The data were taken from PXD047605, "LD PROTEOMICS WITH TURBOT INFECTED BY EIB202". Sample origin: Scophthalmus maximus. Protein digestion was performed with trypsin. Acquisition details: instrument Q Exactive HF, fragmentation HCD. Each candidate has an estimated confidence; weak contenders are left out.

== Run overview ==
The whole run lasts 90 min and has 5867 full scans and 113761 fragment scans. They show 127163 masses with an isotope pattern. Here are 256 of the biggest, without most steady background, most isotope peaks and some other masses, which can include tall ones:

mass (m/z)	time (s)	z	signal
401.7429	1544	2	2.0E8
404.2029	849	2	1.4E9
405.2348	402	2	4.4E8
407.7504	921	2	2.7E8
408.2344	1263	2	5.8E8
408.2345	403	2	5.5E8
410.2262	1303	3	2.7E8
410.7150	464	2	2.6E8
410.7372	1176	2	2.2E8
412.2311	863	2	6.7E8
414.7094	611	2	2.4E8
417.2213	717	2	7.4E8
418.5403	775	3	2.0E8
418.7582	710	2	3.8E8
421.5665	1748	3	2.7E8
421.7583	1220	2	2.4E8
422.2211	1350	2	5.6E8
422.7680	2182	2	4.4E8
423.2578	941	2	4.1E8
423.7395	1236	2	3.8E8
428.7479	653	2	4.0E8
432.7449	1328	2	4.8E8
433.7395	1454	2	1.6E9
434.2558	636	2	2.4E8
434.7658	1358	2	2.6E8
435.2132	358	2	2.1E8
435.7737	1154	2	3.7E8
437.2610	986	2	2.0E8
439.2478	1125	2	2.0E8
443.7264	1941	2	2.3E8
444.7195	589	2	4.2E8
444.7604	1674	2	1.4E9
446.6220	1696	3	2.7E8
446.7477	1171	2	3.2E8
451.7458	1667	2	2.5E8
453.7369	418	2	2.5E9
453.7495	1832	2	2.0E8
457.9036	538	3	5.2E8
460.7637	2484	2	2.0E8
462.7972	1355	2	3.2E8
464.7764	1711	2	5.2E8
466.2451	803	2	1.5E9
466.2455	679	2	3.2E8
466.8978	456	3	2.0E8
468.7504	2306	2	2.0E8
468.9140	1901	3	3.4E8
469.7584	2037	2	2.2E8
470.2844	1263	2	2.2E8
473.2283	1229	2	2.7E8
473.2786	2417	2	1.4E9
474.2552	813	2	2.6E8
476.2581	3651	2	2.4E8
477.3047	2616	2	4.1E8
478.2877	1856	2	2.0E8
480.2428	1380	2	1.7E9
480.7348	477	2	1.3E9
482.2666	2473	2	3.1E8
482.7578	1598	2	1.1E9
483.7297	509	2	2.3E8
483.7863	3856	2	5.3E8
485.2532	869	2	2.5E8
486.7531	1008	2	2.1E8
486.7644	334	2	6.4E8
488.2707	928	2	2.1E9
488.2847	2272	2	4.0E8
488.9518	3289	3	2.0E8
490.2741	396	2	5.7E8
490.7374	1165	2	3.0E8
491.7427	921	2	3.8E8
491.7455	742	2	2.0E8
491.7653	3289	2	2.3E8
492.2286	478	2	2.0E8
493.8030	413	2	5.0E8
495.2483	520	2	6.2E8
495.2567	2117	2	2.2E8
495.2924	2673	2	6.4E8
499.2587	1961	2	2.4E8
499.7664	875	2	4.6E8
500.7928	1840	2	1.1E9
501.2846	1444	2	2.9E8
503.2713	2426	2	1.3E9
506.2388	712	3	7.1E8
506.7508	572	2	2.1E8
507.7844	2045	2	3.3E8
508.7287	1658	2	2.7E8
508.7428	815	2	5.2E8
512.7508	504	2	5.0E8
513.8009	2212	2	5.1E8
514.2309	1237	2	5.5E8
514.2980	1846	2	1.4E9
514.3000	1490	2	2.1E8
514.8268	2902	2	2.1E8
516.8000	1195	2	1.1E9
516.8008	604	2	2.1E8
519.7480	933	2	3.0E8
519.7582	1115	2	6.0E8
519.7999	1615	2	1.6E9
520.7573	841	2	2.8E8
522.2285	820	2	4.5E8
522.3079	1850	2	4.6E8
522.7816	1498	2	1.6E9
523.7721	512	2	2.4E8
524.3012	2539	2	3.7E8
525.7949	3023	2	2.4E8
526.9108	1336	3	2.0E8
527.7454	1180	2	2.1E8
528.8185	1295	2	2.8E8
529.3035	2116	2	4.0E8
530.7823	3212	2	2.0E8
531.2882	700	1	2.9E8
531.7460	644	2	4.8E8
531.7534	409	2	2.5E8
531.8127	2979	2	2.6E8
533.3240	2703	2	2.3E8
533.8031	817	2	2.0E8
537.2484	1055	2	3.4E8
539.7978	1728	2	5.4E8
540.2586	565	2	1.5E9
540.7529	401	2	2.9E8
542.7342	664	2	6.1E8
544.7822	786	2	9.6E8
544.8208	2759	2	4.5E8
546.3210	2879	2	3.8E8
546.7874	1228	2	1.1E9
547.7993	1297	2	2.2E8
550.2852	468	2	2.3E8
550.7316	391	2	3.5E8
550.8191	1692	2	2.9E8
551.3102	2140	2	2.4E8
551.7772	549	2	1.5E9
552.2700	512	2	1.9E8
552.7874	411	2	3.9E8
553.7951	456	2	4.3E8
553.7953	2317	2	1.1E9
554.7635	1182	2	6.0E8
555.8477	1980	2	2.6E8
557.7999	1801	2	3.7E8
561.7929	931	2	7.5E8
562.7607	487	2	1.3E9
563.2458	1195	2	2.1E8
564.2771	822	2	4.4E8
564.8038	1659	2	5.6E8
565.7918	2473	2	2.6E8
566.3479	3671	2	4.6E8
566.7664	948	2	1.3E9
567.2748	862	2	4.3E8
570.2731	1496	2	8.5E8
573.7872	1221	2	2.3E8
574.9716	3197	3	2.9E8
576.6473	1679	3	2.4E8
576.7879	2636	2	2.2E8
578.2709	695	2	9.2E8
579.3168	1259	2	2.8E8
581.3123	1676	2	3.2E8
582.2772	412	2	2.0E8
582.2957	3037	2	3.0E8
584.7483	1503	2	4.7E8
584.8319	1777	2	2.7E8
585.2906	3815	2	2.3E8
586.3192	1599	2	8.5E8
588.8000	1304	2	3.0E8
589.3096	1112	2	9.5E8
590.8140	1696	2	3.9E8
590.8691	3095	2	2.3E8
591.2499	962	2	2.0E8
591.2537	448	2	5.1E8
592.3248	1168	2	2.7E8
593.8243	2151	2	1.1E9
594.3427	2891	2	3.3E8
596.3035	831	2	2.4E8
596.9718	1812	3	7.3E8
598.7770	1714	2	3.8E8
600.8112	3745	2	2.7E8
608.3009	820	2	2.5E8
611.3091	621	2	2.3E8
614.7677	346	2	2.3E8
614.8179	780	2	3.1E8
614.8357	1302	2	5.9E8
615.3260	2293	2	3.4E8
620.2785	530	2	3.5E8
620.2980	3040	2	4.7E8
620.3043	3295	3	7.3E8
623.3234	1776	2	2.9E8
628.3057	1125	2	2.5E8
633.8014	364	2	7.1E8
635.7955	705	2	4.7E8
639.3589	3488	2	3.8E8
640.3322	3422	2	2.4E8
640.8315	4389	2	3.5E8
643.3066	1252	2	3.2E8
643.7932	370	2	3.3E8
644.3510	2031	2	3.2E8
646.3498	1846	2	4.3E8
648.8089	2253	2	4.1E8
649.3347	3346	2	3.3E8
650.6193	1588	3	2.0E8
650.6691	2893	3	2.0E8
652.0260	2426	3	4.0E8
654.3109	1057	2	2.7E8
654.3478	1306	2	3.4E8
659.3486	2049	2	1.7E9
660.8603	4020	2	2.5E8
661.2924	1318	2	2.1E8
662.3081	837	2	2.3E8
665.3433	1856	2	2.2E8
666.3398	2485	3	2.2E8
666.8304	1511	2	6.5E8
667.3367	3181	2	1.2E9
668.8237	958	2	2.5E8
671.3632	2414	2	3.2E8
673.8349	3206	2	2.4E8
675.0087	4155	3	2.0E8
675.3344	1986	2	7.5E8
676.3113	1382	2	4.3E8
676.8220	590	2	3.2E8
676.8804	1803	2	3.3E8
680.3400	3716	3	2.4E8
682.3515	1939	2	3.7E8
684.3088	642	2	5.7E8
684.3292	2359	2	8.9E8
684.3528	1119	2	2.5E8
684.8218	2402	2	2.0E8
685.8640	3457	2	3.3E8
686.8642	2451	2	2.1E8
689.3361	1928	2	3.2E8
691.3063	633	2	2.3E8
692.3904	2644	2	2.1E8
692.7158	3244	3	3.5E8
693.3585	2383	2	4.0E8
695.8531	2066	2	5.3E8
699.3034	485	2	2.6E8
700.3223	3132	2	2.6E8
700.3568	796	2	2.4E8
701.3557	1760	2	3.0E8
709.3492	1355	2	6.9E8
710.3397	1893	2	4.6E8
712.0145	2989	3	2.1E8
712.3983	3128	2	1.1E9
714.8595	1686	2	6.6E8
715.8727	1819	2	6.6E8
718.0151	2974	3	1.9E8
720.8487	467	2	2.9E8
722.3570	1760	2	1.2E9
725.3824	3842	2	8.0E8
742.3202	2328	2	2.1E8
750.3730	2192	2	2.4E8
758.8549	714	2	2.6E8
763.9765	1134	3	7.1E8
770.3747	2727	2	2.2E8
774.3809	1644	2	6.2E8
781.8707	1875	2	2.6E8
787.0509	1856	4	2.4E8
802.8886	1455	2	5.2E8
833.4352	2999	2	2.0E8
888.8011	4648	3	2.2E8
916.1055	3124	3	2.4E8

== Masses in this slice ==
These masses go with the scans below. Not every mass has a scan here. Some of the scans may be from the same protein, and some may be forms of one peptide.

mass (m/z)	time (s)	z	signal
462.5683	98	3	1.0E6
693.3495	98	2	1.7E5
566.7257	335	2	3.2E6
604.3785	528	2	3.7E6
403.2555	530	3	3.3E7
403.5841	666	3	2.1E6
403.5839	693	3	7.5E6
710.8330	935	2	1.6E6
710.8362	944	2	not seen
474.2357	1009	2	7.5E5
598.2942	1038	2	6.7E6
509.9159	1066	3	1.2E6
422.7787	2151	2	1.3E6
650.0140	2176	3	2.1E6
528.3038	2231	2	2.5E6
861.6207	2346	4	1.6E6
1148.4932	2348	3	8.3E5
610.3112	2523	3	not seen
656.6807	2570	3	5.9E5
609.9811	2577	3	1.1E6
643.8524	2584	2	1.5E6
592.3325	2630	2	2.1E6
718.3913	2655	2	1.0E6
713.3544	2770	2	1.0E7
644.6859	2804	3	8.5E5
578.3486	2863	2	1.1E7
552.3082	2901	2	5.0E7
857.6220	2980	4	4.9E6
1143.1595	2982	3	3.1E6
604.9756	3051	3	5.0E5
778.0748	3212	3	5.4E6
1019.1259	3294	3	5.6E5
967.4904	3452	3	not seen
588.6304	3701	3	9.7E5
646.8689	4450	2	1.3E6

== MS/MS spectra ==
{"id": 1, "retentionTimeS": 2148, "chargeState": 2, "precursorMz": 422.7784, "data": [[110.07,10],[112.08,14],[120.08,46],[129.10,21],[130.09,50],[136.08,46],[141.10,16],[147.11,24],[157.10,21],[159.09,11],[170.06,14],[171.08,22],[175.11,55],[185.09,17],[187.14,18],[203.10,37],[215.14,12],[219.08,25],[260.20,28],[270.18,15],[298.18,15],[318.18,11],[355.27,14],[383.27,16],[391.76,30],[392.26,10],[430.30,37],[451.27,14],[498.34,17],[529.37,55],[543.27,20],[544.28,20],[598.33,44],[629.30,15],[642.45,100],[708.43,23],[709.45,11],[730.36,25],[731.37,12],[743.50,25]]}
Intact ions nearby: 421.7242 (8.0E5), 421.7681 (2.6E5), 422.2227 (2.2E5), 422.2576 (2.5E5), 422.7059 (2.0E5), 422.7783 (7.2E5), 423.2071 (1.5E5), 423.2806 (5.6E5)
Suggested sequence: TTLVGIIK, probability 95%
Source protein: WASH complex subunit 5 (washc5, A0A8D2ZZ58)
Labelled peaks: [(147.11, "y1+"), (260.20, "y2+"), (430.30, "y4+"), (529.37, "y5+"), (642.45, "y6+"), (743.50, "y7+"), (203.10, "b2+"), (129.10, "y1-H2O+"), (130.09, "y1-NH3+"), (355.27, "y3-H2O+"), (185.09, "b2-H2O+"), (298.18, "b3-H2O+"), (175.11, "a2+"), (157.10, "internal VG"), (187.14, "internal TL-CO"), (215.14, "internal TL"), (270.18, "internal LVG"), (383.27, "internal LVGI")]

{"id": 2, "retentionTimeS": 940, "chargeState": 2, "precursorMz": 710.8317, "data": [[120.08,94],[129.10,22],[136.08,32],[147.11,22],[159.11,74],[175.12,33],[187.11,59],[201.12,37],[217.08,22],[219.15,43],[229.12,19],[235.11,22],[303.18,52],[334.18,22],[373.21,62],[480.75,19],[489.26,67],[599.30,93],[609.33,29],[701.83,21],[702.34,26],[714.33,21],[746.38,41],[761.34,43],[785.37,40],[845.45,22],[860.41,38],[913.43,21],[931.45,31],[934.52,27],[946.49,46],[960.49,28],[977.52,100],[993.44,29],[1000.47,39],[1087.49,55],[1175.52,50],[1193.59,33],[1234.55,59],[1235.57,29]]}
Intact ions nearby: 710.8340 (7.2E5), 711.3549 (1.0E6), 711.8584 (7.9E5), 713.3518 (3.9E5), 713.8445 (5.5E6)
Suggested sequence: SVFSSQADPEPEK, probability 99%
Source protein: Neutral alpha-glucosidase AB (ganabb, A0A8D3DHY8)
Labelled peaks: [(147.11, "y1+"), (373.21, "y3+"), (599.30, "y5+"), (714.33, "y6+"), (785.37, "y7+"), (913.43, "y8+"), (1087.49, "y10+"), (1234.55, "y11+"), (187.11, "b2+"), (334.18, "b3+"), (129.10, "y1-H2O+"), (159.11, "a2+"), (701.83, "p-H2O++"), (235.11, "internal FS"), (120.08, "immonium F")]
Likely co-fragmented peptide: FVDEAVESSPGER, 2+, precursor 711.33. Ions: y1+ 175.12, y7+ 761.34, y8+ 860.41, y9+ 931.45, y11+ 1175.52

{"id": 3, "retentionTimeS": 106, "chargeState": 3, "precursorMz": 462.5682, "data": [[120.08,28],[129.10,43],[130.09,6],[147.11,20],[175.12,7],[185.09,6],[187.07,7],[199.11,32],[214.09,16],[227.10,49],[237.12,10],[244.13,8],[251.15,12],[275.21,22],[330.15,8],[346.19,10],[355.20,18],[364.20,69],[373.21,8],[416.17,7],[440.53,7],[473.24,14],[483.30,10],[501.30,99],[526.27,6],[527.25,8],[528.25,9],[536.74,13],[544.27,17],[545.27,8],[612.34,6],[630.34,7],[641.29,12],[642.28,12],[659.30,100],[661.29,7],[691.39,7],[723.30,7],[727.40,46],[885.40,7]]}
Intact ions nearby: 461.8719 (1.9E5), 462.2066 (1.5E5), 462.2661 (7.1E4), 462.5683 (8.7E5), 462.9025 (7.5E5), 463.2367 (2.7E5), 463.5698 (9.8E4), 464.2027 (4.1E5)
Suggested sequence: KDTQADPEPEKK, probability 99%
Source protein: a variant or close relative of Neutral alpha-glucosidase AB (ganabb, A0A8D3DHY8)
Labelled peaks: [(147.11, "y1+"), (275.21, "y2+"), (501.30, "y4+"), (251.15, "y4++"), (630.34, "y5+"), (727.40, "y6+"), (364.20, "y6++"), (244.13, "b2+"), (473.24, "b4+"), (237.12, "b4++"), (544.27, "b5+"), (659.30, "b6+"), (330.15, "b6++"), (885.40, "b8+"), (129.10, "y1-H2O+"), (130.09, "y1-NH3+"), (483.30, "y4-H2O+"), (612.34, "y5-H2O+"), (355.20, "y6-H2O++"), (227.10, "b2-NH3+"), (526.27, "b5-H2O+"), (527.25, "b5-NH3+"), (641.29, "b6-H2O+"), (642.28, "b6-NH3+"), (187.07, "internal AD"), (416.17, "internal DTQA")]

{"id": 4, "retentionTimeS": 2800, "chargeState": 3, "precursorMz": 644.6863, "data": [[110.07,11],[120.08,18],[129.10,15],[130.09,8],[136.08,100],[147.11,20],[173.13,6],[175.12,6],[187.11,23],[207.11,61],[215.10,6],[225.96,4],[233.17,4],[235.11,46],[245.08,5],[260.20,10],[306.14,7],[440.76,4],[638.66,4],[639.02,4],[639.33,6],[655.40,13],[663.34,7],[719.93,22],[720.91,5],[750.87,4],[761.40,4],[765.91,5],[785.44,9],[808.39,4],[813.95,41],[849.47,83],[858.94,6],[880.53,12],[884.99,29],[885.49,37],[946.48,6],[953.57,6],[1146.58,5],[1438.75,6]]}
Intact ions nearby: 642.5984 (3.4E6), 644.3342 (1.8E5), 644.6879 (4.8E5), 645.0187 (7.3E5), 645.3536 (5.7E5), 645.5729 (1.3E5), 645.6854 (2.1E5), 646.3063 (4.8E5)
Suggested sequence: YAAGMESLRPQVQQLLK, probability 99%
Source protein: WASH complex subunit 5 (washc5, A0A8D2ZZ58)
Labelled peaks: [(147.11, "y1+"), (260.20, "y2+"), (953.57, "y8+"), (655.40, "y11++"), (719.93, "y12++"), (785.44, "y13++"), (813.95, "y14++"), (849.47, "y15++"), (884.99, "y16++"), (235.11, "b2+"), (306.14, "b3+"), (129.10, "y1-H2O+"), (130.09, "y1-NH3+"), (207.11, "a2+"), (639.02, "p-NH3+++"), (136.08, "immonium Y"), (885.49, "y16++ iso1")]

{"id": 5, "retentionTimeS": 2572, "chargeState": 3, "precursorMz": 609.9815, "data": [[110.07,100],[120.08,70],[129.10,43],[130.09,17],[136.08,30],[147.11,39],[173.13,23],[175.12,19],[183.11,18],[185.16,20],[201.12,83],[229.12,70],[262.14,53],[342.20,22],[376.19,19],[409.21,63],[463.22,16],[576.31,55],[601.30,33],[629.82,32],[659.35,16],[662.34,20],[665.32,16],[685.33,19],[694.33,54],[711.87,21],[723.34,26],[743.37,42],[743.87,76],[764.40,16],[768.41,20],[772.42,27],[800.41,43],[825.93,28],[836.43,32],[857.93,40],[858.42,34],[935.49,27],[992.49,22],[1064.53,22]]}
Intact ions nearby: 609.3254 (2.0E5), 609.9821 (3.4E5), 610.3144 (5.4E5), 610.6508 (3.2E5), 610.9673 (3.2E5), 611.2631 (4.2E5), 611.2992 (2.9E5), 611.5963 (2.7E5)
Suggested sequence: LDIVEGHEVLM[Oxidation]SLNSR, probability 99%
Source protein: Neutral alpha-glucosidase AB (ganabb, A0A8D3DHY8)
Labelled peaks: [(175.12, "y1+"), (376.19, "y3+"), (576.31, "y5+"), (723.34, "y6+"), (836.43, "y7+"), (935.49, "y8+"), (1064.53, "y9+"), (601.30, "y10++"), (629.82, "y11++"), (694.33, "y12++"), (743.87, "y13++"), (800.41, "y14++"), (857.93, "y15++"), (229.12, "b2+"), (342.20, "b3+"), (764.40, "b7+"), (992.49, "b9+"), (659.35, "y6-CH4SO+"), (662.34, "y12-CH4SO++"), (685.33, "y12-H2O++"), (711.87, "y13-CH4SO++"), (768.41, "y14-CH4SO++"), (825.93, "y15-CH4SO++"), (201.12, "a2+"), (110.07, "immonium H")]

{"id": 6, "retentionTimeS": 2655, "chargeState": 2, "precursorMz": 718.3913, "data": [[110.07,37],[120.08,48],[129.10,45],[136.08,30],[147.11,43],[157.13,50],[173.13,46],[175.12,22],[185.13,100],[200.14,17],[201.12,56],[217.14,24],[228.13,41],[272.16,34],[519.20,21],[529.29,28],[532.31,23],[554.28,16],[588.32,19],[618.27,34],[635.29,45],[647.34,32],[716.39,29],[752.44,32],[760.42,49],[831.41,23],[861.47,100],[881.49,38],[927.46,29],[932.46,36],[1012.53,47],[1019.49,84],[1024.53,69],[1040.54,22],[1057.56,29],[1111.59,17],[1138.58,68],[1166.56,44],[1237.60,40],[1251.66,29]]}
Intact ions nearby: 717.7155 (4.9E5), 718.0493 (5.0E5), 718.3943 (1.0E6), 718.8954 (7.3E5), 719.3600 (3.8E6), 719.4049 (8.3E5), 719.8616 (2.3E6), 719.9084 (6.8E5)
Suggested sequence: IALNYTLDSANIK, probability 99%
Source protein: WASH complex subunit 5 (washc5, A0A8D2ZZ58)
Labelled peaks: [(147.11, "y1+"), (532.31, "y5+"), (647.34, "y6+"), (760.42, "y7+"), (861.47, "y8+"), (1024.53, "y9+"), (1138.58, "y10+"), (1251.66, "y11+"), (185.13, "b2+"), (129.10, "y1-H2O+"), (157.13, "a2+"), (136.08, "immonium Y")]
Likely co-fragmented peptide: SLAFSTDQAGVWR, 2+, precursor 719.36. Ions: y1+ 175.12, b2+ 201.12, b3+ 272.16, y6+ 716.39, y7+ 831.41, y8+ 932.46, y9+ 1019.49, y10+ 1166.56, y11+ 1237.60

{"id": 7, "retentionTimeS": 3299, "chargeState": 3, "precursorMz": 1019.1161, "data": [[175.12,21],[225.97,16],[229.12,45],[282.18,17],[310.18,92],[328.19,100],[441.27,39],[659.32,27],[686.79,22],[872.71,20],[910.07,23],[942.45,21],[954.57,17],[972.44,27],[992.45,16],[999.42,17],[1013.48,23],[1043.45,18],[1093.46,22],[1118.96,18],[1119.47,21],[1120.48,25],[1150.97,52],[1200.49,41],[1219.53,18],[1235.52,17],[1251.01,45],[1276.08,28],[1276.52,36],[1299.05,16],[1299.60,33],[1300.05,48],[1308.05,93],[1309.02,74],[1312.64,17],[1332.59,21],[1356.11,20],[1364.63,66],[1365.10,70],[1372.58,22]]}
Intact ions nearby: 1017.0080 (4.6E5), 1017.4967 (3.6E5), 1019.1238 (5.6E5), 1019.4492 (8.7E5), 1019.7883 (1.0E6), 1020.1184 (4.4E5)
Suggested sequence: [Acetyl]-VSVINTVDTSHEDMIHDAQM[Oxidation]DYYGTR, probability 99%
Source protein: Protein SEC13 homolog (sec13, A0A8D3EAP0)
Labelled peaks: [(175.12, "y1+"), (659.32, "y5+"), (1120.48, "y9+"), (1235.52, "y10+"), (1372.58, "y11+"), (686.79, "y11++"), (999.42, "y16++"), (1093.46, "y18++"), (1150.97, "y19++"), (1200.49, "y20++"), (1251.01, "y21++"), (1308.05, "y22++"), (910.07, "y23+++"), (229.12, "b2+"), (328.19, "b3+"), (441.27, "b4+"), (1299.05, "y22-H2O++"), (310.18, "b3-H2O+")]

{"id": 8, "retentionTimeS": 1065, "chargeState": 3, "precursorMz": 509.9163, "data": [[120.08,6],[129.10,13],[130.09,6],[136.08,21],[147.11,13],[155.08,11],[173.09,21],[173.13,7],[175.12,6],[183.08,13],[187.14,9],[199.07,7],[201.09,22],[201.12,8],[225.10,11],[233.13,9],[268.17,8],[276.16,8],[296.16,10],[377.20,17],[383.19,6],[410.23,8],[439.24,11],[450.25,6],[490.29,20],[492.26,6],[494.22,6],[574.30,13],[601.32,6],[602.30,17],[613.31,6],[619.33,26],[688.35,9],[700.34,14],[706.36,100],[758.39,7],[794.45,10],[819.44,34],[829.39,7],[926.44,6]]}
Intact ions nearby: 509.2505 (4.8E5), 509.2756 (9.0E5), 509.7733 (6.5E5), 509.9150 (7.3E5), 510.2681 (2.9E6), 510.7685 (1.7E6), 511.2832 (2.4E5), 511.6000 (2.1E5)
Suggested sequence: RPANYPESYFQR, probability 99%
Source protein: WASH complex subunit 5 (washc5, A0A8D2ZZ58)
Labelled peaks: [(175.12, "y1+"), (450.25, "y3+"), (613.31, "y4+"), (700.34, "y5+"), (829.39, "y6+"), (926.44, "y7+"), (439.24, "b4+"), (602.30, "b5+"), (120.08, "immonium F"), (136.08, "immonium Y")]
Likely co-fragmented peptide: EALSELTEK, 2+, precursor 510.27. Ions: y1+ 147.11, b2+ 201.09, y2+ 276.16, y3+ 377.20, y4+ 490.29, y5+ 619.33, y6+ 706.36, y7+ 819.44

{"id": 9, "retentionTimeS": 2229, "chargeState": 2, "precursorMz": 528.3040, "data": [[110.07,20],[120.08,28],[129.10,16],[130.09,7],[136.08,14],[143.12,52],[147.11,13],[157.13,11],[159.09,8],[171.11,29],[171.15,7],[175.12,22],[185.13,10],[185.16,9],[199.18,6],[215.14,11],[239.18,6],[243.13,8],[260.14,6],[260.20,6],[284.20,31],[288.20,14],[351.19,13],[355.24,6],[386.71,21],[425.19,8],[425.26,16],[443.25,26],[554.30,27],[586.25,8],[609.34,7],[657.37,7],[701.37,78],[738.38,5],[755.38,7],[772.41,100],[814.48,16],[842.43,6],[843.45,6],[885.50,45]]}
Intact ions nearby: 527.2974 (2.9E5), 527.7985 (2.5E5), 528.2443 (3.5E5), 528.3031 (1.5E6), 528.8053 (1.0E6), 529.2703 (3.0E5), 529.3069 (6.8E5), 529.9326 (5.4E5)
Suggested sequence: GLLAFEHLR, probability 99%
Source protein: Neutral alpha-glucosidase AB (ganabb, A0A8D3DHY8)
Labelled peaks: [(175.12, "y1+"), (288.20, "y2+"), (425.26, "y3+"), (554.30, "y4+"), (701.37, "y5+"), (351.19, "y5++"), (772.41, "y6+"), (386.71, "y6++"), (885.50, "y7+"), (443.25, "y7++"), (171.11, "b2+"), (284.20, "b3+"), (355.24, "b4+"), (755.38, "y6-NH3+"), (143.12, "a2+"), (157.13, "internal LA-CO"), (185.13, "internal LA"), (110.07, "immonium H"), (120.08, "immonium F")]

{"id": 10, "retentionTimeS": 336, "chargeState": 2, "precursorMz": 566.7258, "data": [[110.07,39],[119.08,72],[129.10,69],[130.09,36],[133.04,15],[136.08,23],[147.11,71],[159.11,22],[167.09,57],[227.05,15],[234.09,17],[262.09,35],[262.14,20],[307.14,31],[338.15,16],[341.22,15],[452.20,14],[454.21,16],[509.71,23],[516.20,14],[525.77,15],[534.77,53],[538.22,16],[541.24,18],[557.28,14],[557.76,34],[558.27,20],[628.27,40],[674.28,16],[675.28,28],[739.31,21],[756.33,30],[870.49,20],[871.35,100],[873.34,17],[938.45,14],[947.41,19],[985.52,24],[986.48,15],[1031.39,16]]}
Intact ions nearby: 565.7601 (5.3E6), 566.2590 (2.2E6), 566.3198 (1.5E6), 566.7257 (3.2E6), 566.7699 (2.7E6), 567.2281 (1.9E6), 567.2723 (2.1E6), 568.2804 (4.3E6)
Suggested sequence: TC[Carbamidomethyl]DQSSFC[Carbamidomethyl]K, probability 99%
Source protein: Neutral alpha-glucosidase AB (ganabb, A0A8D3DHY8)
Labelled peaks: [(147.11, "y1+"), (307.14, "y2+"), (454.21, "y3+"), (541.24, "y4+"), (628.27, "y5+"), (756.33, "y6+"), (871.35, "y7+"), (1031.39, "y8+"), (516.20, "y8++"), (262.09, "b2+"), (129.10, "y1-H2O+"), (130.09, "y1-NH3+"), (739.31, "y6-NH3+"), (234.09, "a2+"), (133.04, "immonium C(cam)")]

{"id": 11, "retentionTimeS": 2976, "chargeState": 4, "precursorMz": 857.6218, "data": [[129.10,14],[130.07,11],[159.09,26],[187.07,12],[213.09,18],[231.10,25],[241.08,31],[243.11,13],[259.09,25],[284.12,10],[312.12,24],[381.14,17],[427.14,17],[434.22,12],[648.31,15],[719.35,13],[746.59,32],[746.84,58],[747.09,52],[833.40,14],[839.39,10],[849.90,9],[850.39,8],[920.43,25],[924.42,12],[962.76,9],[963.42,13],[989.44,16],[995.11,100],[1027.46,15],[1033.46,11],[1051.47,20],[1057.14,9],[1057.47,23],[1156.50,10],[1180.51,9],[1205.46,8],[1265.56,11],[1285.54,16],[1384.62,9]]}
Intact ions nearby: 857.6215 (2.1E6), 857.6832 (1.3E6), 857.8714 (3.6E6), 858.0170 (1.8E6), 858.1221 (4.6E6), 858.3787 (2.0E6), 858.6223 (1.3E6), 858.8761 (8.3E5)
Suggested sequence: EEADPDNQAETAKEEEEKVEEGMWEETFK, probability 90%
Source protein: Neutral alpha-glucosidase AB (ganabb, A0A8D3DHY8)
Labelled peaks: [(839.39, "y6+"), (1027.46, "y8+"), (1156.50, "y9+"), (1285.54, "y10+"), (1384.62, "y11+"), (924.42, "y23+++"), (962.76, "y24+++"), (995.11, "y25+++"), (1033.46, "y26+++"), (1057.14, "y27+++"), (259.09, "b2+"), (129.10, "y1-H2O+"), (241.08, "b2-H2O+"), (312.12, "b3-H2O+"), (427.14, "b4-H2O+"), (231.10, "a2+"), (187.07, "internal AD"), (213.09, "internal DP"), (243.11, "internal NQ"), (284.12, "internal ADP"), (159.09, "immonium W"), (1057.47, "y27+++ iso1")]

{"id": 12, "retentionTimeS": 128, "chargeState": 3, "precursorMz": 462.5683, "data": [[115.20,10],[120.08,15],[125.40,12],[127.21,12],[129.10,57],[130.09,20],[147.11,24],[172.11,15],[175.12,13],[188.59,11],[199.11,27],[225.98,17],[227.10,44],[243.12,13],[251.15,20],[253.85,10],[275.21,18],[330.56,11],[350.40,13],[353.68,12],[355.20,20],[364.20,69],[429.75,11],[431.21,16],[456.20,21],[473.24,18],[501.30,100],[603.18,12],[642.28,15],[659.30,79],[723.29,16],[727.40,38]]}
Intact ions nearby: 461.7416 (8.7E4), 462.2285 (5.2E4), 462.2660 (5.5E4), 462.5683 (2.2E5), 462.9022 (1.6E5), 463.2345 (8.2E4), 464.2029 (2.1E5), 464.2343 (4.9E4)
The same precursor as scan 3 and at about the same time. Shared peaks include scan 3's b4+, b6+, y1+, y2+, y4+, y4++, y6+ and y6++.
Suggested sequence: KDTQADPEPEKK, probability 90%
Source protein: a variant or close relative of Neutral alpha-glucosidase AB (ganabb, A0A8D3DHY8)
Labelled peaks: [(147.11, "y1+"), (275.21, "y2+"), (501.30, "y4+"), (251.15, "y4++"), (727.40, "y6+"), (364.20, "y6++"), (473.24, "b4+"), (659.30, "b6+"), (129.10, "y1-H2O+"), (130.09, "y1-NH3+"), (355.20, "y6-H2O++"), (227.10, "b2-NH3+"), (456.20, "b4-NH3+")]

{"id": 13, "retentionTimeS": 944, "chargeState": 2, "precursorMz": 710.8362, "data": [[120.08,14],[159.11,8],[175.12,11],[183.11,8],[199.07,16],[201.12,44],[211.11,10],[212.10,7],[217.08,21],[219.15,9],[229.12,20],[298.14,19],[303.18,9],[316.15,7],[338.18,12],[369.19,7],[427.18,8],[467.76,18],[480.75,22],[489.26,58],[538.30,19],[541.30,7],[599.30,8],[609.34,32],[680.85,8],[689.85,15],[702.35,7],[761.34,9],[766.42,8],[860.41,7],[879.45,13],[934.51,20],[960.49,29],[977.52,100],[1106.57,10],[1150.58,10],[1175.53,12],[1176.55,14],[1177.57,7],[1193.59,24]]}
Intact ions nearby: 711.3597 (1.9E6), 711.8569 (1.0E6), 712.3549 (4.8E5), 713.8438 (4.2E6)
Suggested sequence: SVFSSQADPEPEK, probability 60%; else another sequence or form, probability 40%
Source protein: Neutral alpha-glucosidase AB (ganabb, A0A8D3DHY8), if the peptide is right
Labelled peaks: [(599.30, "y5+"), (159.11, "a2+"), (120.08, "immonium F")]

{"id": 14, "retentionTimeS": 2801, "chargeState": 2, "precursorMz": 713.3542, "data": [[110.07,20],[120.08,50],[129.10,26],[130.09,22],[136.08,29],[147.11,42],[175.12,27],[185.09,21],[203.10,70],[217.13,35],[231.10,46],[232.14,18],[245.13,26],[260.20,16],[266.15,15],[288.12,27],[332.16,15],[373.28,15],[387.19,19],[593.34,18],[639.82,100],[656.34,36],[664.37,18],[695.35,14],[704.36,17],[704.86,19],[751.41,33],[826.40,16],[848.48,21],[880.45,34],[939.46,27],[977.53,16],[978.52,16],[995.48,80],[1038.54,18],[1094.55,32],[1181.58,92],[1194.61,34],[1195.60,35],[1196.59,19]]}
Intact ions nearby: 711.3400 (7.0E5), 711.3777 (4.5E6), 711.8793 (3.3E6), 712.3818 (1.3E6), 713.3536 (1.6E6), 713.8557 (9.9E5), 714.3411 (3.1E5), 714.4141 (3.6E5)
Suggested sequence: FPSVDESATFIGR, probability 99%
Source protein: WASH complex subunit 5 (washc5, A0A8D2ZZ58)
Labelled peaks: [(175.12, "y1+"), (232.14, "y2+"), (593.34, "y5+"), (664.37, "y6+"), (751.41, "y7+"), (880.45, "y8+"), (995.48, "y9+"), (1094.55, "y10+"), (1181.58, "y11+"), (639.82, "y12++"), (245.13, "b2+"), (332.16, "b3+"), (217.13, "a2+"), (704.36, "p-H2O++"), (185.09, "internal PS"), (288.12, "internal ESA"), (120.08, "immonium F"), (704.86, "p-H2O++ iso1")]

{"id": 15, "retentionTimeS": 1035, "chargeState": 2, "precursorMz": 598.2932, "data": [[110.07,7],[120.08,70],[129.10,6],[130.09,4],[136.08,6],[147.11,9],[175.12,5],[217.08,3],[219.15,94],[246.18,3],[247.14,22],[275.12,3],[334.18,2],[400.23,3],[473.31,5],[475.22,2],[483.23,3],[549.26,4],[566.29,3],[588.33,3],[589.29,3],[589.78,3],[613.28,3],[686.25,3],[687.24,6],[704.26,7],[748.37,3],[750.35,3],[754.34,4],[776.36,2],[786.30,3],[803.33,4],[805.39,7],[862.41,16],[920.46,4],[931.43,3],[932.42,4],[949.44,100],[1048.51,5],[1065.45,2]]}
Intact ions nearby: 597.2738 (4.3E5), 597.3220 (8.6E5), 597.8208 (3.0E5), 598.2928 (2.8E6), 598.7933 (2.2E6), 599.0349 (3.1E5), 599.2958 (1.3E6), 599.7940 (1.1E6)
Suggested sequence: FVSGGC[Carbamidomethyl]DNLVK, probability 99%
Source protein: Protein SEC13 homolog (sec13, A0A8D3EAP0)
Labelled peaks: [(147.11, "y1+"), (246.18, "y2+"), (473.31, "y4+"), (588.33, "y5+"), (748.37, "y6+"), (805.39, "y7+"), (862.41, "y8+"), (949.44, "y9+"), (475.22, "y9++"), (1048.51, "y10+"), (247.14, "b2+"), (334.18, "b3+"), (129.10, "y1-H2O+"), (130.09, "y1-NH3+"), (931.43, "y9-H2O+"), (932.42, "y9-NH3+"), (219.15, "a2+"), (589.29, "p-H2O++"), (589.78, "p-NH3++"), (120.08, "immonium F")]

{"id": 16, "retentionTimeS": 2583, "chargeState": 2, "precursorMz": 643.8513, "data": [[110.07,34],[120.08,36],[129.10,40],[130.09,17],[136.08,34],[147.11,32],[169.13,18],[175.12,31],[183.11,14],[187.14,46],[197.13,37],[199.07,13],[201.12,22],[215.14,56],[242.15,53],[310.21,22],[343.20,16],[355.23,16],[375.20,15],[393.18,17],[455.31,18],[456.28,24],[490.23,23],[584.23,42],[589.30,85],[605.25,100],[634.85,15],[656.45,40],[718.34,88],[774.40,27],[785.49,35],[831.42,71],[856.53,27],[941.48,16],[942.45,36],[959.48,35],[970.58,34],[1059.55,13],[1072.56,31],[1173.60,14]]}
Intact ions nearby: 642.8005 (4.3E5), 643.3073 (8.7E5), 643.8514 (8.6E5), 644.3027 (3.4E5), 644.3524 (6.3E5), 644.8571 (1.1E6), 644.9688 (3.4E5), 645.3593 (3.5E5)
Suggested sequence: LTLQLIN[Deamidated]DNNK, probability 99%
Source protein: Neutral alpha-glucosidase AB (ganabb, A0A8D3DHY8)
Labelled peaks: [(147.11, "y1+"), (375.20, "y3+"), (490.23, "y4+"), (605.25, "y5+"), (718.34, "y6+"), (831.42, "y7+"), (959.48, "y8+"), (1072.56, "y9+"), (1173.60, "y10+"), (215.14, "b2+"), (456.28, "b4+"), (129.10, "y1-H2O+"), (130.09, "y1-NH3+"), (941.48, "y8-H2O+"), (942.45, "y8-NH3+"), (197.13, "b2-H2O+"), (310.21, "b3-H2O+"), (187.14, "a2+"), (634.85, "p-H2O++"), (242.15, "internal LQ"), (343.20, "internal TLQ"), (355.23, "internal LQL")]

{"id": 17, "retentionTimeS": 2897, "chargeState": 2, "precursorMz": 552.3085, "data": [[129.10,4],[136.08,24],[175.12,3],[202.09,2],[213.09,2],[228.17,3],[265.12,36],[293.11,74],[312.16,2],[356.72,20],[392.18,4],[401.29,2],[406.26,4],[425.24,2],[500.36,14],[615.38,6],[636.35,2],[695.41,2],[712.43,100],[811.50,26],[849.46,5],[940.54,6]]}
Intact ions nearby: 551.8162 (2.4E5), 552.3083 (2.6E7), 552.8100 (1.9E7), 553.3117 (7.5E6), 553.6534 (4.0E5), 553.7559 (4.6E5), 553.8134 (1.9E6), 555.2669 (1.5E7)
Suggested sequence: YEVPDVLIR, probability 99%
Source protein: Neutral alpha-glucosidase AB (ganabb, A0A8D3DHY8)
Labelled peaks: [(175.12, "y1+"), (401.29, "y3+"), (500.36, "y4+"), (615.38, "y5+"), (712.43, "y6+"), (356.72, "y6++"), (811.50, "y7+"), (406.26, "y7++"), (940.54, "y8+"), (293.11, "b2+"), (392.18, "b3+"), (695.41, "y6-NH3+"), (265.12, "a2+"), (213.09, "internal PD"), (312.16, "internal VPD"), (425.24, "internal PDVL"), (136.08, "immonium Y")]

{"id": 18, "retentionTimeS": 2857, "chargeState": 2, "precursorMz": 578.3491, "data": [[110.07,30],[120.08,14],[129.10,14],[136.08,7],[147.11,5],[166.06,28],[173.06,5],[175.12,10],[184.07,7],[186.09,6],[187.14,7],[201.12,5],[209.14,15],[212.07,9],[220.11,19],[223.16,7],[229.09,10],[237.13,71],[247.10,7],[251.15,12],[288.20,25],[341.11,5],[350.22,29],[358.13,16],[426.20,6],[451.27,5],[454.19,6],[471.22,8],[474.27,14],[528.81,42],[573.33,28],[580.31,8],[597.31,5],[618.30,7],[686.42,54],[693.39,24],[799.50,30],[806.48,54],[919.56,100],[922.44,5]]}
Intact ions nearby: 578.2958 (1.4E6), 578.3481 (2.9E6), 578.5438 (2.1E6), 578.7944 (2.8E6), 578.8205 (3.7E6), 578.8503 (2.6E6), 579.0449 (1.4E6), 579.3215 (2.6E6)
Suggested sequence: VHLLLELYR, probability 99%
Source protein: Neutral alpha-glucosidase AB (ganabb, A0A8D3DHY8)
Labelled peaks: [(175.12, "y1+"), (451.27, "y3+"), (580.31, "y4+"), (693.39, "y5+"), (806.48, "y6+"), (919.56, "y7+"), (528.81, "y8++"), (237.13, "b2+"), (350.22, "b3+"), (209.14, "a2+"), (223.16, "internal HL-CO"), (251.15, "internal HL"), (110.07, "immonium H"), (136.08, "immonium Y")]

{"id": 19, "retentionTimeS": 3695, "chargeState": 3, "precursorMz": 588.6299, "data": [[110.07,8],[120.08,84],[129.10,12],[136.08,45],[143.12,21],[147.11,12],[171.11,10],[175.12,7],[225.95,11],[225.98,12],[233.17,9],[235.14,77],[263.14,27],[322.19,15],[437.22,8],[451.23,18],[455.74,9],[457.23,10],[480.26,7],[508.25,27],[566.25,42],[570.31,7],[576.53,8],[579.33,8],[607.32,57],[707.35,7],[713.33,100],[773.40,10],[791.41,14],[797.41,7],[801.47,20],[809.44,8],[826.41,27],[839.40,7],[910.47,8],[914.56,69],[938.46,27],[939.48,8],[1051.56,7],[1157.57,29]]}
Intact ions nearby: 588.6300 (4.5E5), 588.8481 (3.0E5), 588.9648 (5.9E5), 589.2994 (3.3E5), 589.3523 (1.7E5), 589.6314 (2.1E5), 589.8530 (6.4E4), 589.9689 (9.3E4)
Suggested sequence: VAEAHVPSFIFDEFR, probability 99%
Source protein: WASH complex subunit 5 (washc5, A0A8D2ZZ58)
Labelled peaks: [(175.12, "y1+"), (322.19, "y2+"), (451.23, "y3+"), (566.25, "y4+"), (713.33, "y5+"), (826.41, "y6+"), (1157.57, "y9+"), (171.11, "b2+"), (508.25, "b5+"), (607.32, "b6+"), (791.41, "b8+"), (938.46, "b9+"), (1051.56, "b10+"), (773.40, "b8-H2O+"), (143.12, "a2+"), (480.26, "a5+"), (110.07, "immonium H"), (120.08, "immonium F")]

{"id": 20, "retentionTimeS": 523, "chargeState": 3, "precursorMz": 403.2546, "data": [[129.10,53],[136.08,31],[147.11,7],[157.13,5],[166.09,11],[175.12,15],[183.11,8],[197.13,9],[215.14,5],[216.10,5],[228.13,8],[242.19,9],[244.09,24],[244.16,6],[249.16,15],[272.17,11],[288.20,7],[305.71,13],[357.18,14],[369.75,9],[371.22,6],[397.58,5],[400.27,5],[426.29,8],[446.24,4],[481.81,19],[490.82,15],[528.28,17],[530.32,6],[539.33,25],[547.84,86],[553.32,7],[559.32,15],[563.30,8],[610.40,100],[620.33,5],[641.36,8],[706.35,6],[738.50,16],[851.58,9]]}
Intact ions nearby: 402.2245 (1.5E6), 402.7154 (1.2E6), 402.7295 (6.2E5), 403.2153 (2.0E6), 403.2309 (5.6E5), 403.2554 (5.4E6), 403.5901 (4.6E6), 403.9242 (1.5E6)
Suggested sequence: INELKPLKPR, probability 99%
Source protein: Neutral alpha-glucosidase AB (ganabb, A0A8D3DHY8)
Labelled peaks: [(175.12, "y1+"), (272.17, "y2+"), (400.27, "y3+"), (610.40, "y5+"), (305.71, "y5++"), (738.50, "y6+"), (369.75, "y6++"), (851.58, "y7+"), (426.29, "y7++"), (490.82, "y8++"), (547.84, "y9++"), (228.13, "b2+"), (357.18, "b3+"), (481.81, "y8-H2O++"), (539.33, "y9-NH3++"), (397.58, "p-NH3+++"), (216.10, "internal NE-CO"), (242.19, "internal LK"), (244.09, "internal NE")]

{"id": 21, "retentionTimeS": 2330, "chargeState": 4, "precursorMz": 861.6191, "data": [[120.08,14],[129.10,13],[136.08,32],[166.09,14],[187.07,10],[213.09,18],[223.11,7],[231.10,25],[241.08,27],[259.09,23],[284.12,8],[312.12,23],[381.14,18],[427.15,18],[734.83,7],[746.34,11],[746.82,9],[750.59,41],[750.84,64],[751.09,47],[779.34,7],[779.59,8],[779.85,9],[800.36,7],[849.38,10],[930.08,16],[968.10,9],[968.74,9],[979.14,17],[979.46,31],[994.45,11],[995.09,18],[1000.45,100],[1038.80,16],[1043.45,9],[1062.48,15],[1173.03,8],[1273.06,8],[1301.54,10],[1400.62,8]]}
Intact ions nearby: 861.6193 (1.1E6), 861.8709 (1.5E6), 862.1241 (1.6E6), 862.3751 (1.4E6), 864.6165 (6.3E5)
Relative to scan 11, the neutral mass is about 15.99 Da heavier. Shared peaks include that scan's b2+. Shifted by that mass, divided by the ion's charge: that scan's y8+ to 1043.45, y10+ to 1301.54, y11+ to 1400.62, y24+++ to 968.10, y25+++ to 1000.45.
Suggested sequence: EEADPDNQAETAKEEEEKVEEGM[Oxidation]WEETFK, probability 90%
Source protein: Neutral alpha-glucosidase AB (ganabb, A0A8D3DHY8)
Labelled peaks: [(1043.45, "y8+"), (1301.54, "y10+"), (1400.62, "y11+"), (1173.03, "y19++"), (1273.06, "y21++"), (968.10, "y24+++"), (1000.45, "y25+++"), (1038.80, "y26+++"), (779.34, "y26++++"), (1062.48, "y27+++"), (259.09, "b2+"), (129.10, "y1-H2O+"), (979.46, "y8-CH4SO+"), (241.08, "b2-H2O+"), (312.12, "b3-H2O+"), (427.15, "b4-H2O+"), (231.10, "a2+"), (187.07, "internal AD"), (213.09, "internal DP"), (120.08, "immonium F")]

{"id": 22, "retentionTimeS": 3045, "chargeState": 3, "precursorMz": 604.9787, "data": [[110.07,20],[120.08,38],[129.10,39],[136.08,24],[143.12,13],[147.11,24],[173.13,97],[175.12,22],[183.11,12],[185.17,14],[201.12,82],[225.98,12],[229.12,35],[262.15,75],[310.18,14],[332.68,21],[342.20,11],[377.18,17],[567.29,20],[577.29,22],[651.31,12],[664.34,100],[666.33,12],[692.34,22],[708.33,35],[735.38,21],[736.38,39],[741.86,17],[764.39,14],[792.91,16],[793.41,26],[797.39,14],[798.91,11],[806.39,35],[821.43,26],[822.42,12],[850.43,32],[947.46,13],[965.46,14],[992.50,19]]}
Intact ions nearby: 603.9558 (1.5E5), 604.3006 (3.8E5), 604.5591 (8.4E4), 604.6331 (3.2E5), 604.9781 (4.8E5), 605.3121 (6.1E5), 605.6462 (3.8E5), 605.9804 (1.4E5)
Relative to scan 5, this peptide measures about 15.01 Da lighter. Shared peaks include scan 5's b2+, b3+, b7+, b9+ and y1+. Shifted by that mass, divided by the ion's charge: scan 5's y6+ to 708.33, y7+ to 821.43, y13++ to 736.38, y14++ to 792.91, y15++ to 850.43.
Suggested sequence: LDIVEGHEVLMSLN[Deamidated]SR, probability 99%
Source protein: Neutral alpha-glucosidase AB (ganabb, A0A8D3DHY8)
Labelled peaks: [(175.12, "y1+"), (262.15, "y2+"), (377.18, "y3+"), (577.29, "y5+"), (708.33, "y6+"), (821.43, "y7+"), (736.38, "y13++"), (792.91, "y14++"), (850.43, "y15++"), (229.12, "b2+"), (342.20, "b3+"), (764.39, "b7+"), (992.50, "b9+"), (201.12, "a2+"), (110.07, "immonium H"), (793.41, "y14++ iso1")]

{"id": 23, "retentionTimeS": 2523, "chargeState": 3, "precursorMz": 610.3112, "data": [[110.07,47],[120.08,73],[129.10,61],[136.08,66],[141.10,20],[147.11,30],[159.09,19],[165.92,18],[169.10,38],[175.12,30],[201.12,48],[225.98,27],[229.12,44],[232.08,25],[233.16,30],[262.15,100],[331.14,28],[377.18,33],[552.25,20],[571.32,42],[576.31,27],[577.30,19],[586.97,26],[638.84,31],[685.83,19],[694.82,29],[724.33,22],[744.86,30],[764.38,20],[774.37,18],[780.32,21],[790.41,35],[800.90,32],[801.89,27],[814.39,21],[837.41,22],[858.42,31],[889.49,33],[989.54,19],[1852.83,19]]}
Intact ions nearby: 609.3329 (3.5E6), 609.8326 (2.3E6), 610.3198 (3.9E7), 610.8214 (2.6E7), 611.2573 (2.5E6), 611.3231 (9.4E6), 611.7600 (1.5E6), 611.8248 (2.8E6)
Against scan 5, the neutral mass is about 0.99 Da heavier. The peaks in common include that scan's b2+, b7+ and y1+. Moved by the same mass, divided by the ion's charge: that scan's y3+ to 377.18, y5+ to 577.30, y6+ to 724.33, y7+ to 837.41, y12++ to 694.82.
Suggested sequence: LDIVEGHEVLM[Oxidation]SLN[Deamidated]SR, probability 99%
Source protein: Neutral alpha-glucosidase AB (ganabb, A0A8D3DHY8)
Labelled peaks: [(175.12, "y1+"), (262.15, "y2+"), (377.18, "y3+"), (577.30, "y5+"), (724.33, "y6+"), (837.41, "y7+"), (694.82, "y12++"), (800.90, "y14++"), (858.42, "y15++"), (229.12, "b2+"), (764.38, "b7+"), (685.83, "y12-H2O++"), (201.12, "a2+"), (110.07, "immonium H")]

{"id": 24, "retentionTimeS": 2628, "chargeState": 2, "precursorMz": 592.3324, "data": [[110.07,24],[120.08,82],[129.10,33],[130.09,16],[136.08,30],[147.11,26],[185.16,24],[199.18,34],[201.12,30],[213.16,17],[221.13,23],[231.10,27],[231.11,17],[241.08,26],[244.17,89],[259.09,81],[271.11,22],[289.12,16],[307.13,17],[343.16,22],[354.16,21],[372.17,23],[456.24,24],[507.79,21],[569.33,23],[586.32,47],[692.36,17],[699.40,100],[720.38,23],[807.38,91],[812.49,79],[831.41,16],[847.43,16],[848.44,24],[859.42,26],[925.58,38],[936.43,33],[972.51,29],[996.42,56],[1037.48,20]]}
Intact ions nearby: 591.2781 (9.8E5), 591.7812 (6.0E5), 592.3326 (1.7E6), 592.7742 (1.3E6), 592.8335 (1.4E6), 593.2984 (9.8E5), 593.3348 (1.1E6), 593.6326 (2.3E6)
Suggested sequence: EEIILDNIPK, probability 99%
Source protein: WASH complex subunit 5 (washc5, A0A8D2ZZ58)
Labelled peaks: [(147.11, "y1+"), (244.17, "y2+"), (586.32, "y5+"), (699.40, "y6+"), (812.49, "y7+"), (925.58, "y8+"), (259.09, "b2+"), (372.17, "b3+"), (129.10, "y1-H2O+"), (130.09, "y1-NH3+"), (241.08, "b2-H2O+"), (354.16, "b3-H2O+"), (231.10, "a2+"), (343.16, "internal LDN"), (456.24, "internal ILDN")]

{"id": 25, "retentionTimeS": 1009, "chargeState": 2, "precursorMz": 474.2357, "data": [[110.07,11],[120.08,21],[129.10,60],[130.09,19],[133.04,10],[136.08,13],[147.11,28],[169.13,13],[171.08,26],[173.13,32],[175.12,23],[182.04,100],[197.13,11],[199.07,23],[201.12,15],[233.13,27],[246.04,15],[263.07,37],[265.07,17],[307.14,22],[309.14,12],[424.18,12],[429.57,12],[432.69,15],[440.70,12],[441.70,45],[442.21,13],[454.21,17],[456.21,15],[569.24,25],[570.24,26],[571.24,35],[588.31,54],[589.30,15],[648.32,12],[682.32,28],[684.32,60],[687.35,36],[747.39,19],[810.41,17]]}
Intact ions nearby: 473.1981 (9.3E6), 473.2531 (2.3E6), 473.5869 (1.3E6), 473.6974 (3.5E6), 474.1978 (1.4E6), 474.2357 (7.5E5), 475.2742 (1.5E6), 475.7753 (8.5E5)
Suggested sequence: M[Oxidation]LVSYYR, probability 90%
Source protein: WASH complex subunit 5 (washc5, A0A8D2ZZ58)
Labelled peaks: [(175.12, "y1+"), (687.35, "y5+"), (197.13, "b2-CH4SO+"), (233.13, "a2+"), (136.08, "immonium Y")]

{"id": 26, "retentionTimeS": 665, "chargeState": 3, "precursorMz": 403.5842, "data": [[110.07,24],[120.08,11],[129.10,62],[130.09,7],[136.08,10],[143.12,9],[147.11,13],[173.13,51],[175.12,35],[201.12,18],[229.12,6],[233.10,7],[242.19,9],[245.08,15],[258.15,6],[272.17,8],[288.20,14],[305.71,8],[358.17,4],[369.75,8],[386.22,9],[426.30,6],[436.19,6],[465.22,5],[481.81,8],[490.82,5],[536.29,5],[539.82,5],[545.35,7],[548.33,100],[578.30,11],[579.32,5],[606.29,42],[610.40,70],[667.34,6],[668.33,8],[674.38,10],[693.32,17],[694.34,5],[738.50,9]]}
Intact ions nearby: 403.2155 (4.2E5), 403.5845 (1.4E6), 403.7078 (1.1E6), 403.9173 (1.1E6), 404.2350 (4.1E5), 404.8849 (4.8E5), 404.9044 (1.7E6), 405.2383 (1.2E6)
Against scan 20, this peptide measures about 0.99 Da heavier. Shared peaks include scan 20's y1+, y2+, y5+, y5++, y6+, y6++, y7++ and y8++. Shifted by that mass, divided by the ion's charge: that scan's b2+ to 229.12, b3+ to 358.17, y9++ to 548.33.
Suggested sequence: IN[Deamidated]ELKPLKPR, probability 99%
Source protein: Neutral alpha-glucosidase AB (ganabb, A0A8D3DHY8)
Labelled peaks: [(175.12, "y1+"), (272.17, "y2+"), (610.40, "y5+"), (305.71, "y5++"), (738.50, "y6+"), (369.75, "y6++"), (426.30, "y7++"), (490.82, "y8++"), (548.33, "y9++"), (229.12, "b2+"), (358.17, "b3+"), (481.81, "y8-H2O++"), (539.82, "y9-NH3++"), (201.12, "a2+"), (242.19, "internal LK"), (245.08, "internal N[Deamidated]E")]

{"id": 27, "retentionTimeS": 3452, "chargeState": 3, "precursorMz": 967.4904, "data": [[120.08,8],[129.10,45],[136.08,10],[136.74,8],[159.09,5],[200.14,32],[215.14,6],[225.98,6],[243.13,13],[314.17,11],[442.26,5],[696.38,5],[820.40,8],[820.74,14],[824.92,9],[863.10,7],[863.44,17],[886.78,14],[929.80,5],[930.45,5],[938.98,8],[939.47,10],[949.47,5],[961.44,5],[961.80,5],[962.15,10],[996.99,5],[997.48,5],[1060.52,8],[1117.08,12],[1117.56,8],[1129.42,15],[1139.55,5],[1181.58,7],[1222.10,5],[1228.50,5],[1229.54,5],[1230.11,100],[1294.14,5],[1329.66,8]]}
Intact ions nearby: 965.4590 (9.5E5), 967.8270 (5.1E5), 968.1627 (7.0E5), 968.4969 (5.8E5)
Suggested sequence: LEAKPELQDLDEEFRENNIEILSR, probability 90%
Source protein: WASH complex subunit 5 (washc5, A0A8D2ZZ58)
Labelled peaks: [(824.92, "y13++"), (938.98, "y15++"), (1060.52, "y17++"), (1181.58, "y19++"), (1230.11, "y20++"), (1294.14, "y21++"), (863.10, "y21+++"), (1329.66, "y22++"), (886.78, "y22+++"), (929.80, "y23+++"), (243.13, "b2+"), (314.17, "b3+"), (442.26, "b4+"), (930.45, "y15-NH3++"), (820.40, "b14-H2O++"), (215.14, "a2+"), (961.80, "p-NH3+++"), (200.14, "internal AK"), (120.08, "immonium F"), (863.44, "y21+++ iso1")]

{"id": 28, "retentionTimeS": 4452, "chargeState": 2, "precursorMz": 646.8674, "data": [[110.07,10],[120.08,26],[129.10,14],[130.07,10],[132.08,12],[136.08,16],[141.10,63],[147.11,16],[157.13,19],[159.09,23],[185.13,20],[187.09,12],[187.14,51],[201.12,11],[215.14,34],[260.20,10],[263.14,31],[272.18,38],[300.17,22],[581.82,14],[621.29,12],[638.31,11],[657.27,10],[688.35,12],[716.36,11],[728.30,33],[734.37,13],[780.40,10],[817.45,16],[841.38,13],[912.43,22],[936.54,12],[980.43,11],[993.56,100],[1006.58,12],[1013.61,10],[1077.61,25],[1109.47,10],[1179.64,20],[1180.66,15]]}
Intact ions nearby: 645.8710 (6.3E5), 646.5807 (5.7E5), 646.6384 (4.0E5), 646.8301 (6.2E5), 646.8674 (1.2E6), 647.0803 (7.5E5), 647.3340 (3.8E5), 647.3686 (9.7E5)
Suggested sequence: IWGSYLEAILK, probability 99%
Source protein: WASH complex subunit 5 (washc5, A0A8D2ZZ58)
Labelled peaks: [(147.11, "y1+"), (260.20, "y2+"), (936.54, "y8+"), (993.56, "y9+"), (1179.64, "y10+"), (300.17, "b2+"), (129.10, "y1-H2O+"), (581.82, "y10-NH3++"), (272.18, "a2+"), (136.08, "immonium Y"), (159.09, "immonium W")]

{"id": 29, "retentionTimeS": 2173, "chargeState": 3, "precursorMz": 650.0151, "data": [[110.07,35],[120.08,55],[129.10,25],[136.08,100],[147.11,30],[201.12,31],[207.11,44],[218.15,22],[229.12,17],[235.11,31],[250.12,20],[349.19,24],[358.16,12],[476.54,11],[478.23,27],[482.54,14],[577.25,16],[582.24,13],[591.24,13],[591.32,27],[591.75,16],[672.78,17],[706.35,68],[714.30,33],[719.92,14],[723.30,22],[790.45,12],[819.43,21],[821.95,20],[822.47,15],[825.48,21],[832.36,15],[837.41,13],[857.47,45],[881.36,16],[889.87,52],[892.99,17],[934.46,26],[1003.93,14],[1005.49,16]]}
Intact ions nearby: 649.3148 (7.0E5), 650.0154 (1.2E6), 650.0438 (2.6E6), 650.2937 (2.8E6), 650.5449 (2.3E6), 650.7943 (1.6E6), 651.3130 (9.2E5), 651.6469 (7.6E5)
Against scan 4, the neutral mass is about 15.99 Da heavier. Shared peaks include that scan's b2+, y1+ and y12++. Moved by the same mass, divided by the ion's charge: that scan's y14++ to 821.95, y15++ to 857.47, y16++ to 892.99.
Suggested sequence: YAAGM[Oxidation]ESLRPQVQQLLK, probability 90%
Source protein: WASH complex subunit 5 (washc5, A0A8D2ZZ58)
Labelled peaks: [(147.11, "y1+"), (719.92, "y12++"), (821.95, "y14++"), (857.47, "y15++"), (892.99, "y16++"), (235.11, "b2+"), (129.10, "y1-H2O+"), (207.11, "a2+"), (136.08, "immonium Y")]
Likely co-fragmented peptide: NYQHHNYSHYTFADLDLEMAK, 4+, precursor 650.04. Ions: y2+ 218.15, y3+ 349.19, y4+ 478.23, y5+ 591.32, y6+ 706.35, y7+ 819.43, y8+ 934.46, y9+ 1005.49

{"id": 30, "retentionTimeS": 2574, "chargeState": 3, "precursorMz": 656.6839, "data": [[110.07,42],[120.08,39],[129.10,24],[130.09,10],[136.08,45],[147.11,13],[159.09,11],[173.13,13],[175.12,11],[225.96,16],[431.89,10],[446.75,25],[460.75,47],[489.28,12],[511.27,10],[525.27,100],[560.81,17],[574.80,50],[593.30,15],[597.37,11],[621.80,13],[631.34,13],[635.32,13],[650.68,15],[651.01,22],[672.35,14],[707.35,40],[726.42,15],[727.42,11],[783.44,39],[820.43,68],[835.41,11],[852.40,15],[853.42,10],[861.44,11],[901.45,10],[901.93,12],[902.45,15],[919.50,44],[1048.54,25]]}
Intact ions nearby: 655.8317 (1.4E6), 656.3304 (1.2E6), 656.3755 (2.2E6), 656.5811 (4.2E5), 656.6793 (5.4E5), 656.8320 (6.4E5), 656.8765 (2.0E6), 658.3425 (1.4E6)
Suggested sequence: RLDIVEGHEVLMSLNSR, probability 99%
Source protein: Neutral alpha-glucosidase AB (ganabb, A0A8D3DHY8)
Labelled peaks: [(175.12, "y1+"), (489.28, "y4+"), (707.35, "y6+"), (820.43, "y7+"), (919.50, "y8+"), (1048.54, "y9+"), (593.30, "y10++"), (597.37, "b5+"), (726.42, "b6+"), (783.44, "b7+"), (460.75, "b8++"), (525.27, "b9++"), (574.80, "b10++"), (631.34, "b11++"), (650.68, "p-H2O+++"), (651.01, "p-NH3+++"), (110.07, "immonium H")]

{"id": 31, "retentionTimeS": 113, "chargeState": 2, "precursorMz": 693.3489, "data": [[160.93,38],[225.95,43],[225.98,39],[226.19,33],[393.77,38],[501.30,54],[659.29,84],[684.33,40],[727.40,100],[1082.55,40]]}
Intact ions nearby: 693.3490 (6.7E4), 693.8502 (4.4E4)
The same neutral mass as scan 12, in a different charge state and at about the same time. Recurring here: scan 12's b6+, y4+ and y6+.
Suggested sequence: KDTQADPEPEKK, probability 60%; else another sequence or form, probability 40%
Source protein: a variant or close relative of Neutral alpha-glucosidase AB (ganabb, A0A8D3DHY8), if the peptide is right
Labelled peaks: [(501.30, "y4+"), (727.40, "y6+"), (659.29, "b6+"), (684.33, "p-H2O++")]

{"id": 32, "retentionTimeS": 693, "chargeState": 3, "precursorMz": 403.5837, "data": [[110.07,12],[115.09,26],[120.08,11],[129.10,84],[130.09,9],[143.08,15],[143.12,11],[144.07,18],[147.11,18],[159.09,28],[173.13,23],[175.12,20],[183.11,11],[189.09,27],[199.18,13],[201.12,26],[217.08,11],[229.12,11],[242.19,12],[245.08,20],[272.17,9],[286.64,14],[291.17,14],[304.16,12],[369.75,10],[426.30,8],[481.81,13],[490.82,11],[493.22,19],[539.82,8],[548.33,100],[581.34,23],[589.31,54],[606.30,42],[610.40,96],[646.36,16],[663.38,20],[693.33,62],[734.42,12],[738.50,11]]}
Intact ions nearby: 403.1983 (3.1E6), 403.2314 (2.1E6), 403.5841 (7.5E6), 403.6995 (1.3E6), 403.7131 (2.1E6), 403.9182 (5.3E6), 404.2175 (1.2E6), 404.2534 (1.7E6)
The same precursor as scan 26 and at about the same time. Shared peaks include scan 26's y1+, y2+, y5+, y6+, y6++, y7++, y8++ and y9++.
Suggested sequence: IN[Deamidated]ELKPLKPR, probability 99%
Source protein: Neutral alpha-glucosidase AB (ganabb, A0A8D3DHY8)
Labelled peaks: [(175.12, "y1+"), (272.17, "y2+"), (610.40, "y5+"), (738.50, "y6+"), (369.75, "y6++"), (426.30, "y7++"), (490.82, "y8++"), (548.33, "y9++"), (229.12, "b2+"), (481.81, "y8-H2O++"), (539.82, "y9-NH3++"), (581.34, "b5-H2O+"), (201.12, "a2+")]

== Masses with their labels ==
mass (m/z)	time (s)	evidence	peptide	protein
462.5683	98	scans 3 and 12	KDTQADPEPEKK	a variant or close relative of ganabb
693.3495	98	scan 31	KDTQADPEPEKK (uncertain)	a variant or close relative of ganabb, if the peptide is right
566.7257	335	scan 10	TC[Carbamidomethyl]DQSSFC[Carbamidomethyl]K	ganabb
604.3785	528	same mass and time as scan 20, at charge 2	INELKPLKPR	ganabb
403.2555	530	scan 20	INELKPLKPR	ganabb
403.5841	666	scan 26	IN[Deamidated]ELKPLKPR	ganabb
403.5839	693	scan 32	IN[Deamidated]ELKPLKPR	ganabb
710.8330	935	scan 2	SVFSSQADPEPEK	ganabb
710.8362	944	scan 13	SVFSSQADPEPEK (uncertain)	ganabb, if the peptide is right
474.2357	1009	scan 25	M[Oxidation]LVSYYR	washc5
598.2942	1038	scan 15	FVSGGC[Carbamidomethyl]DNLVK	sec13
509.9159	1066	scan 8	RPANYPESYFQR	washc5
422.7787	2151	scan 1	TTLVGIIK	washc5
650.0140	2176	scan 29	YAAGM[Oxidation]ESLRPQVQQLLK	washc5
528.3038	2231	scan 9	GLLAFEHLR	ganabb
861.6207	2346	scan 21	EEADPDNQAETAKEEEEKVEEGM[Oxidation]WEETFK	ganabb
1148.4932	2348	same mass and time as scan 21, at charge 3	EEADPDNQAETAKEEEEKVEEGM[Oxidation]WEETFK	ganabb
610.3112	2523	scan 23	LDIVEGHEVLM[Oxidation]SLN[Deamidated]SR	ganabb
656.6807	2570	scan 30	RLDIVEGHEVLMSLNSR	ganabb
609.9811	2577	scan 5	LDIVEGHEVLM[Oxidation]SLNSR	ganabb
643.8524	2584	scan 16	LTLQLIN[Deamidated]DNNK	ganabb
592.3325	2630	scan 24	EEIILDNIPK	washc5
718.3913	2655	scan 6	IALNYTLDSANIK	washc5
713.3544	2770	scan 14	FPSVDESATFIGR	washc5
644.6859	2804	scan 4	YAAGMESLRPQVQQLLK	washc5
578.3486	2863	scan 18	VHLLLELYR	ganabb
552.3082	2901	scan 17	YEVPDVLIR	ganabb
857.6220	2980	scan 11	EEADPDNQAETAKEEEEKVEEGMWEETFK	ganabb
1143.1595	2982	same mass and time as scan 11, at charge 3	EEADPDNQAETAKEEEEKVEEGMWEETFK	ganabb
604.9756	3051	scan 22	LDIVEGHEVLMSLN[Deamidated]SR	ganabb
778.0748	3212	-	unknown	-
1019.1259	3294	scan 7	[Acetyl]-VSVINTVDTSHEDMIHDAQM[Oxidation]DYYGTR	sec13
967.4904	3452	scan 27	LEAKPELQDLDEEFRENNIEILSR	washc5
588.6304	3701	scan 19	VAEAHVPSFIFDEFR	washc5
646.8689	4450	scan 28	IWGSYLEAILK	washc5

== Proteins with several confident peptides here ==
- Scans 1, 4, 6, 8, 14, 19, 24, 25, 27, 28 and 29: 10 peptides of WASH complex subunit 5 (washc5, A0A8D2ZZ58). These scans cover residues 71-94, 165-171, 203-214, 312-324, 330-346, 352-361, 692-699, 811-823, 942-952 and 1144-1158 of its 1161 residues.
- Scans 2, 3, 5, 9, 10, 11, 12, 16, 17, 18, 20, 21, 22, 23, 26, 30 and 32: 11 peptides of Neutral alpha-glucosidase AB (ganabb, A0A8D3DHY8) or of its close relatives. Scans 13 and 31 may belong here too.
- Scans 7 and 15: 2 peptides of Protein SEC13 homolog (sec13, A0A8D3EAP0). These scans cover residues 18-43 and 198-208 of its 336 residues.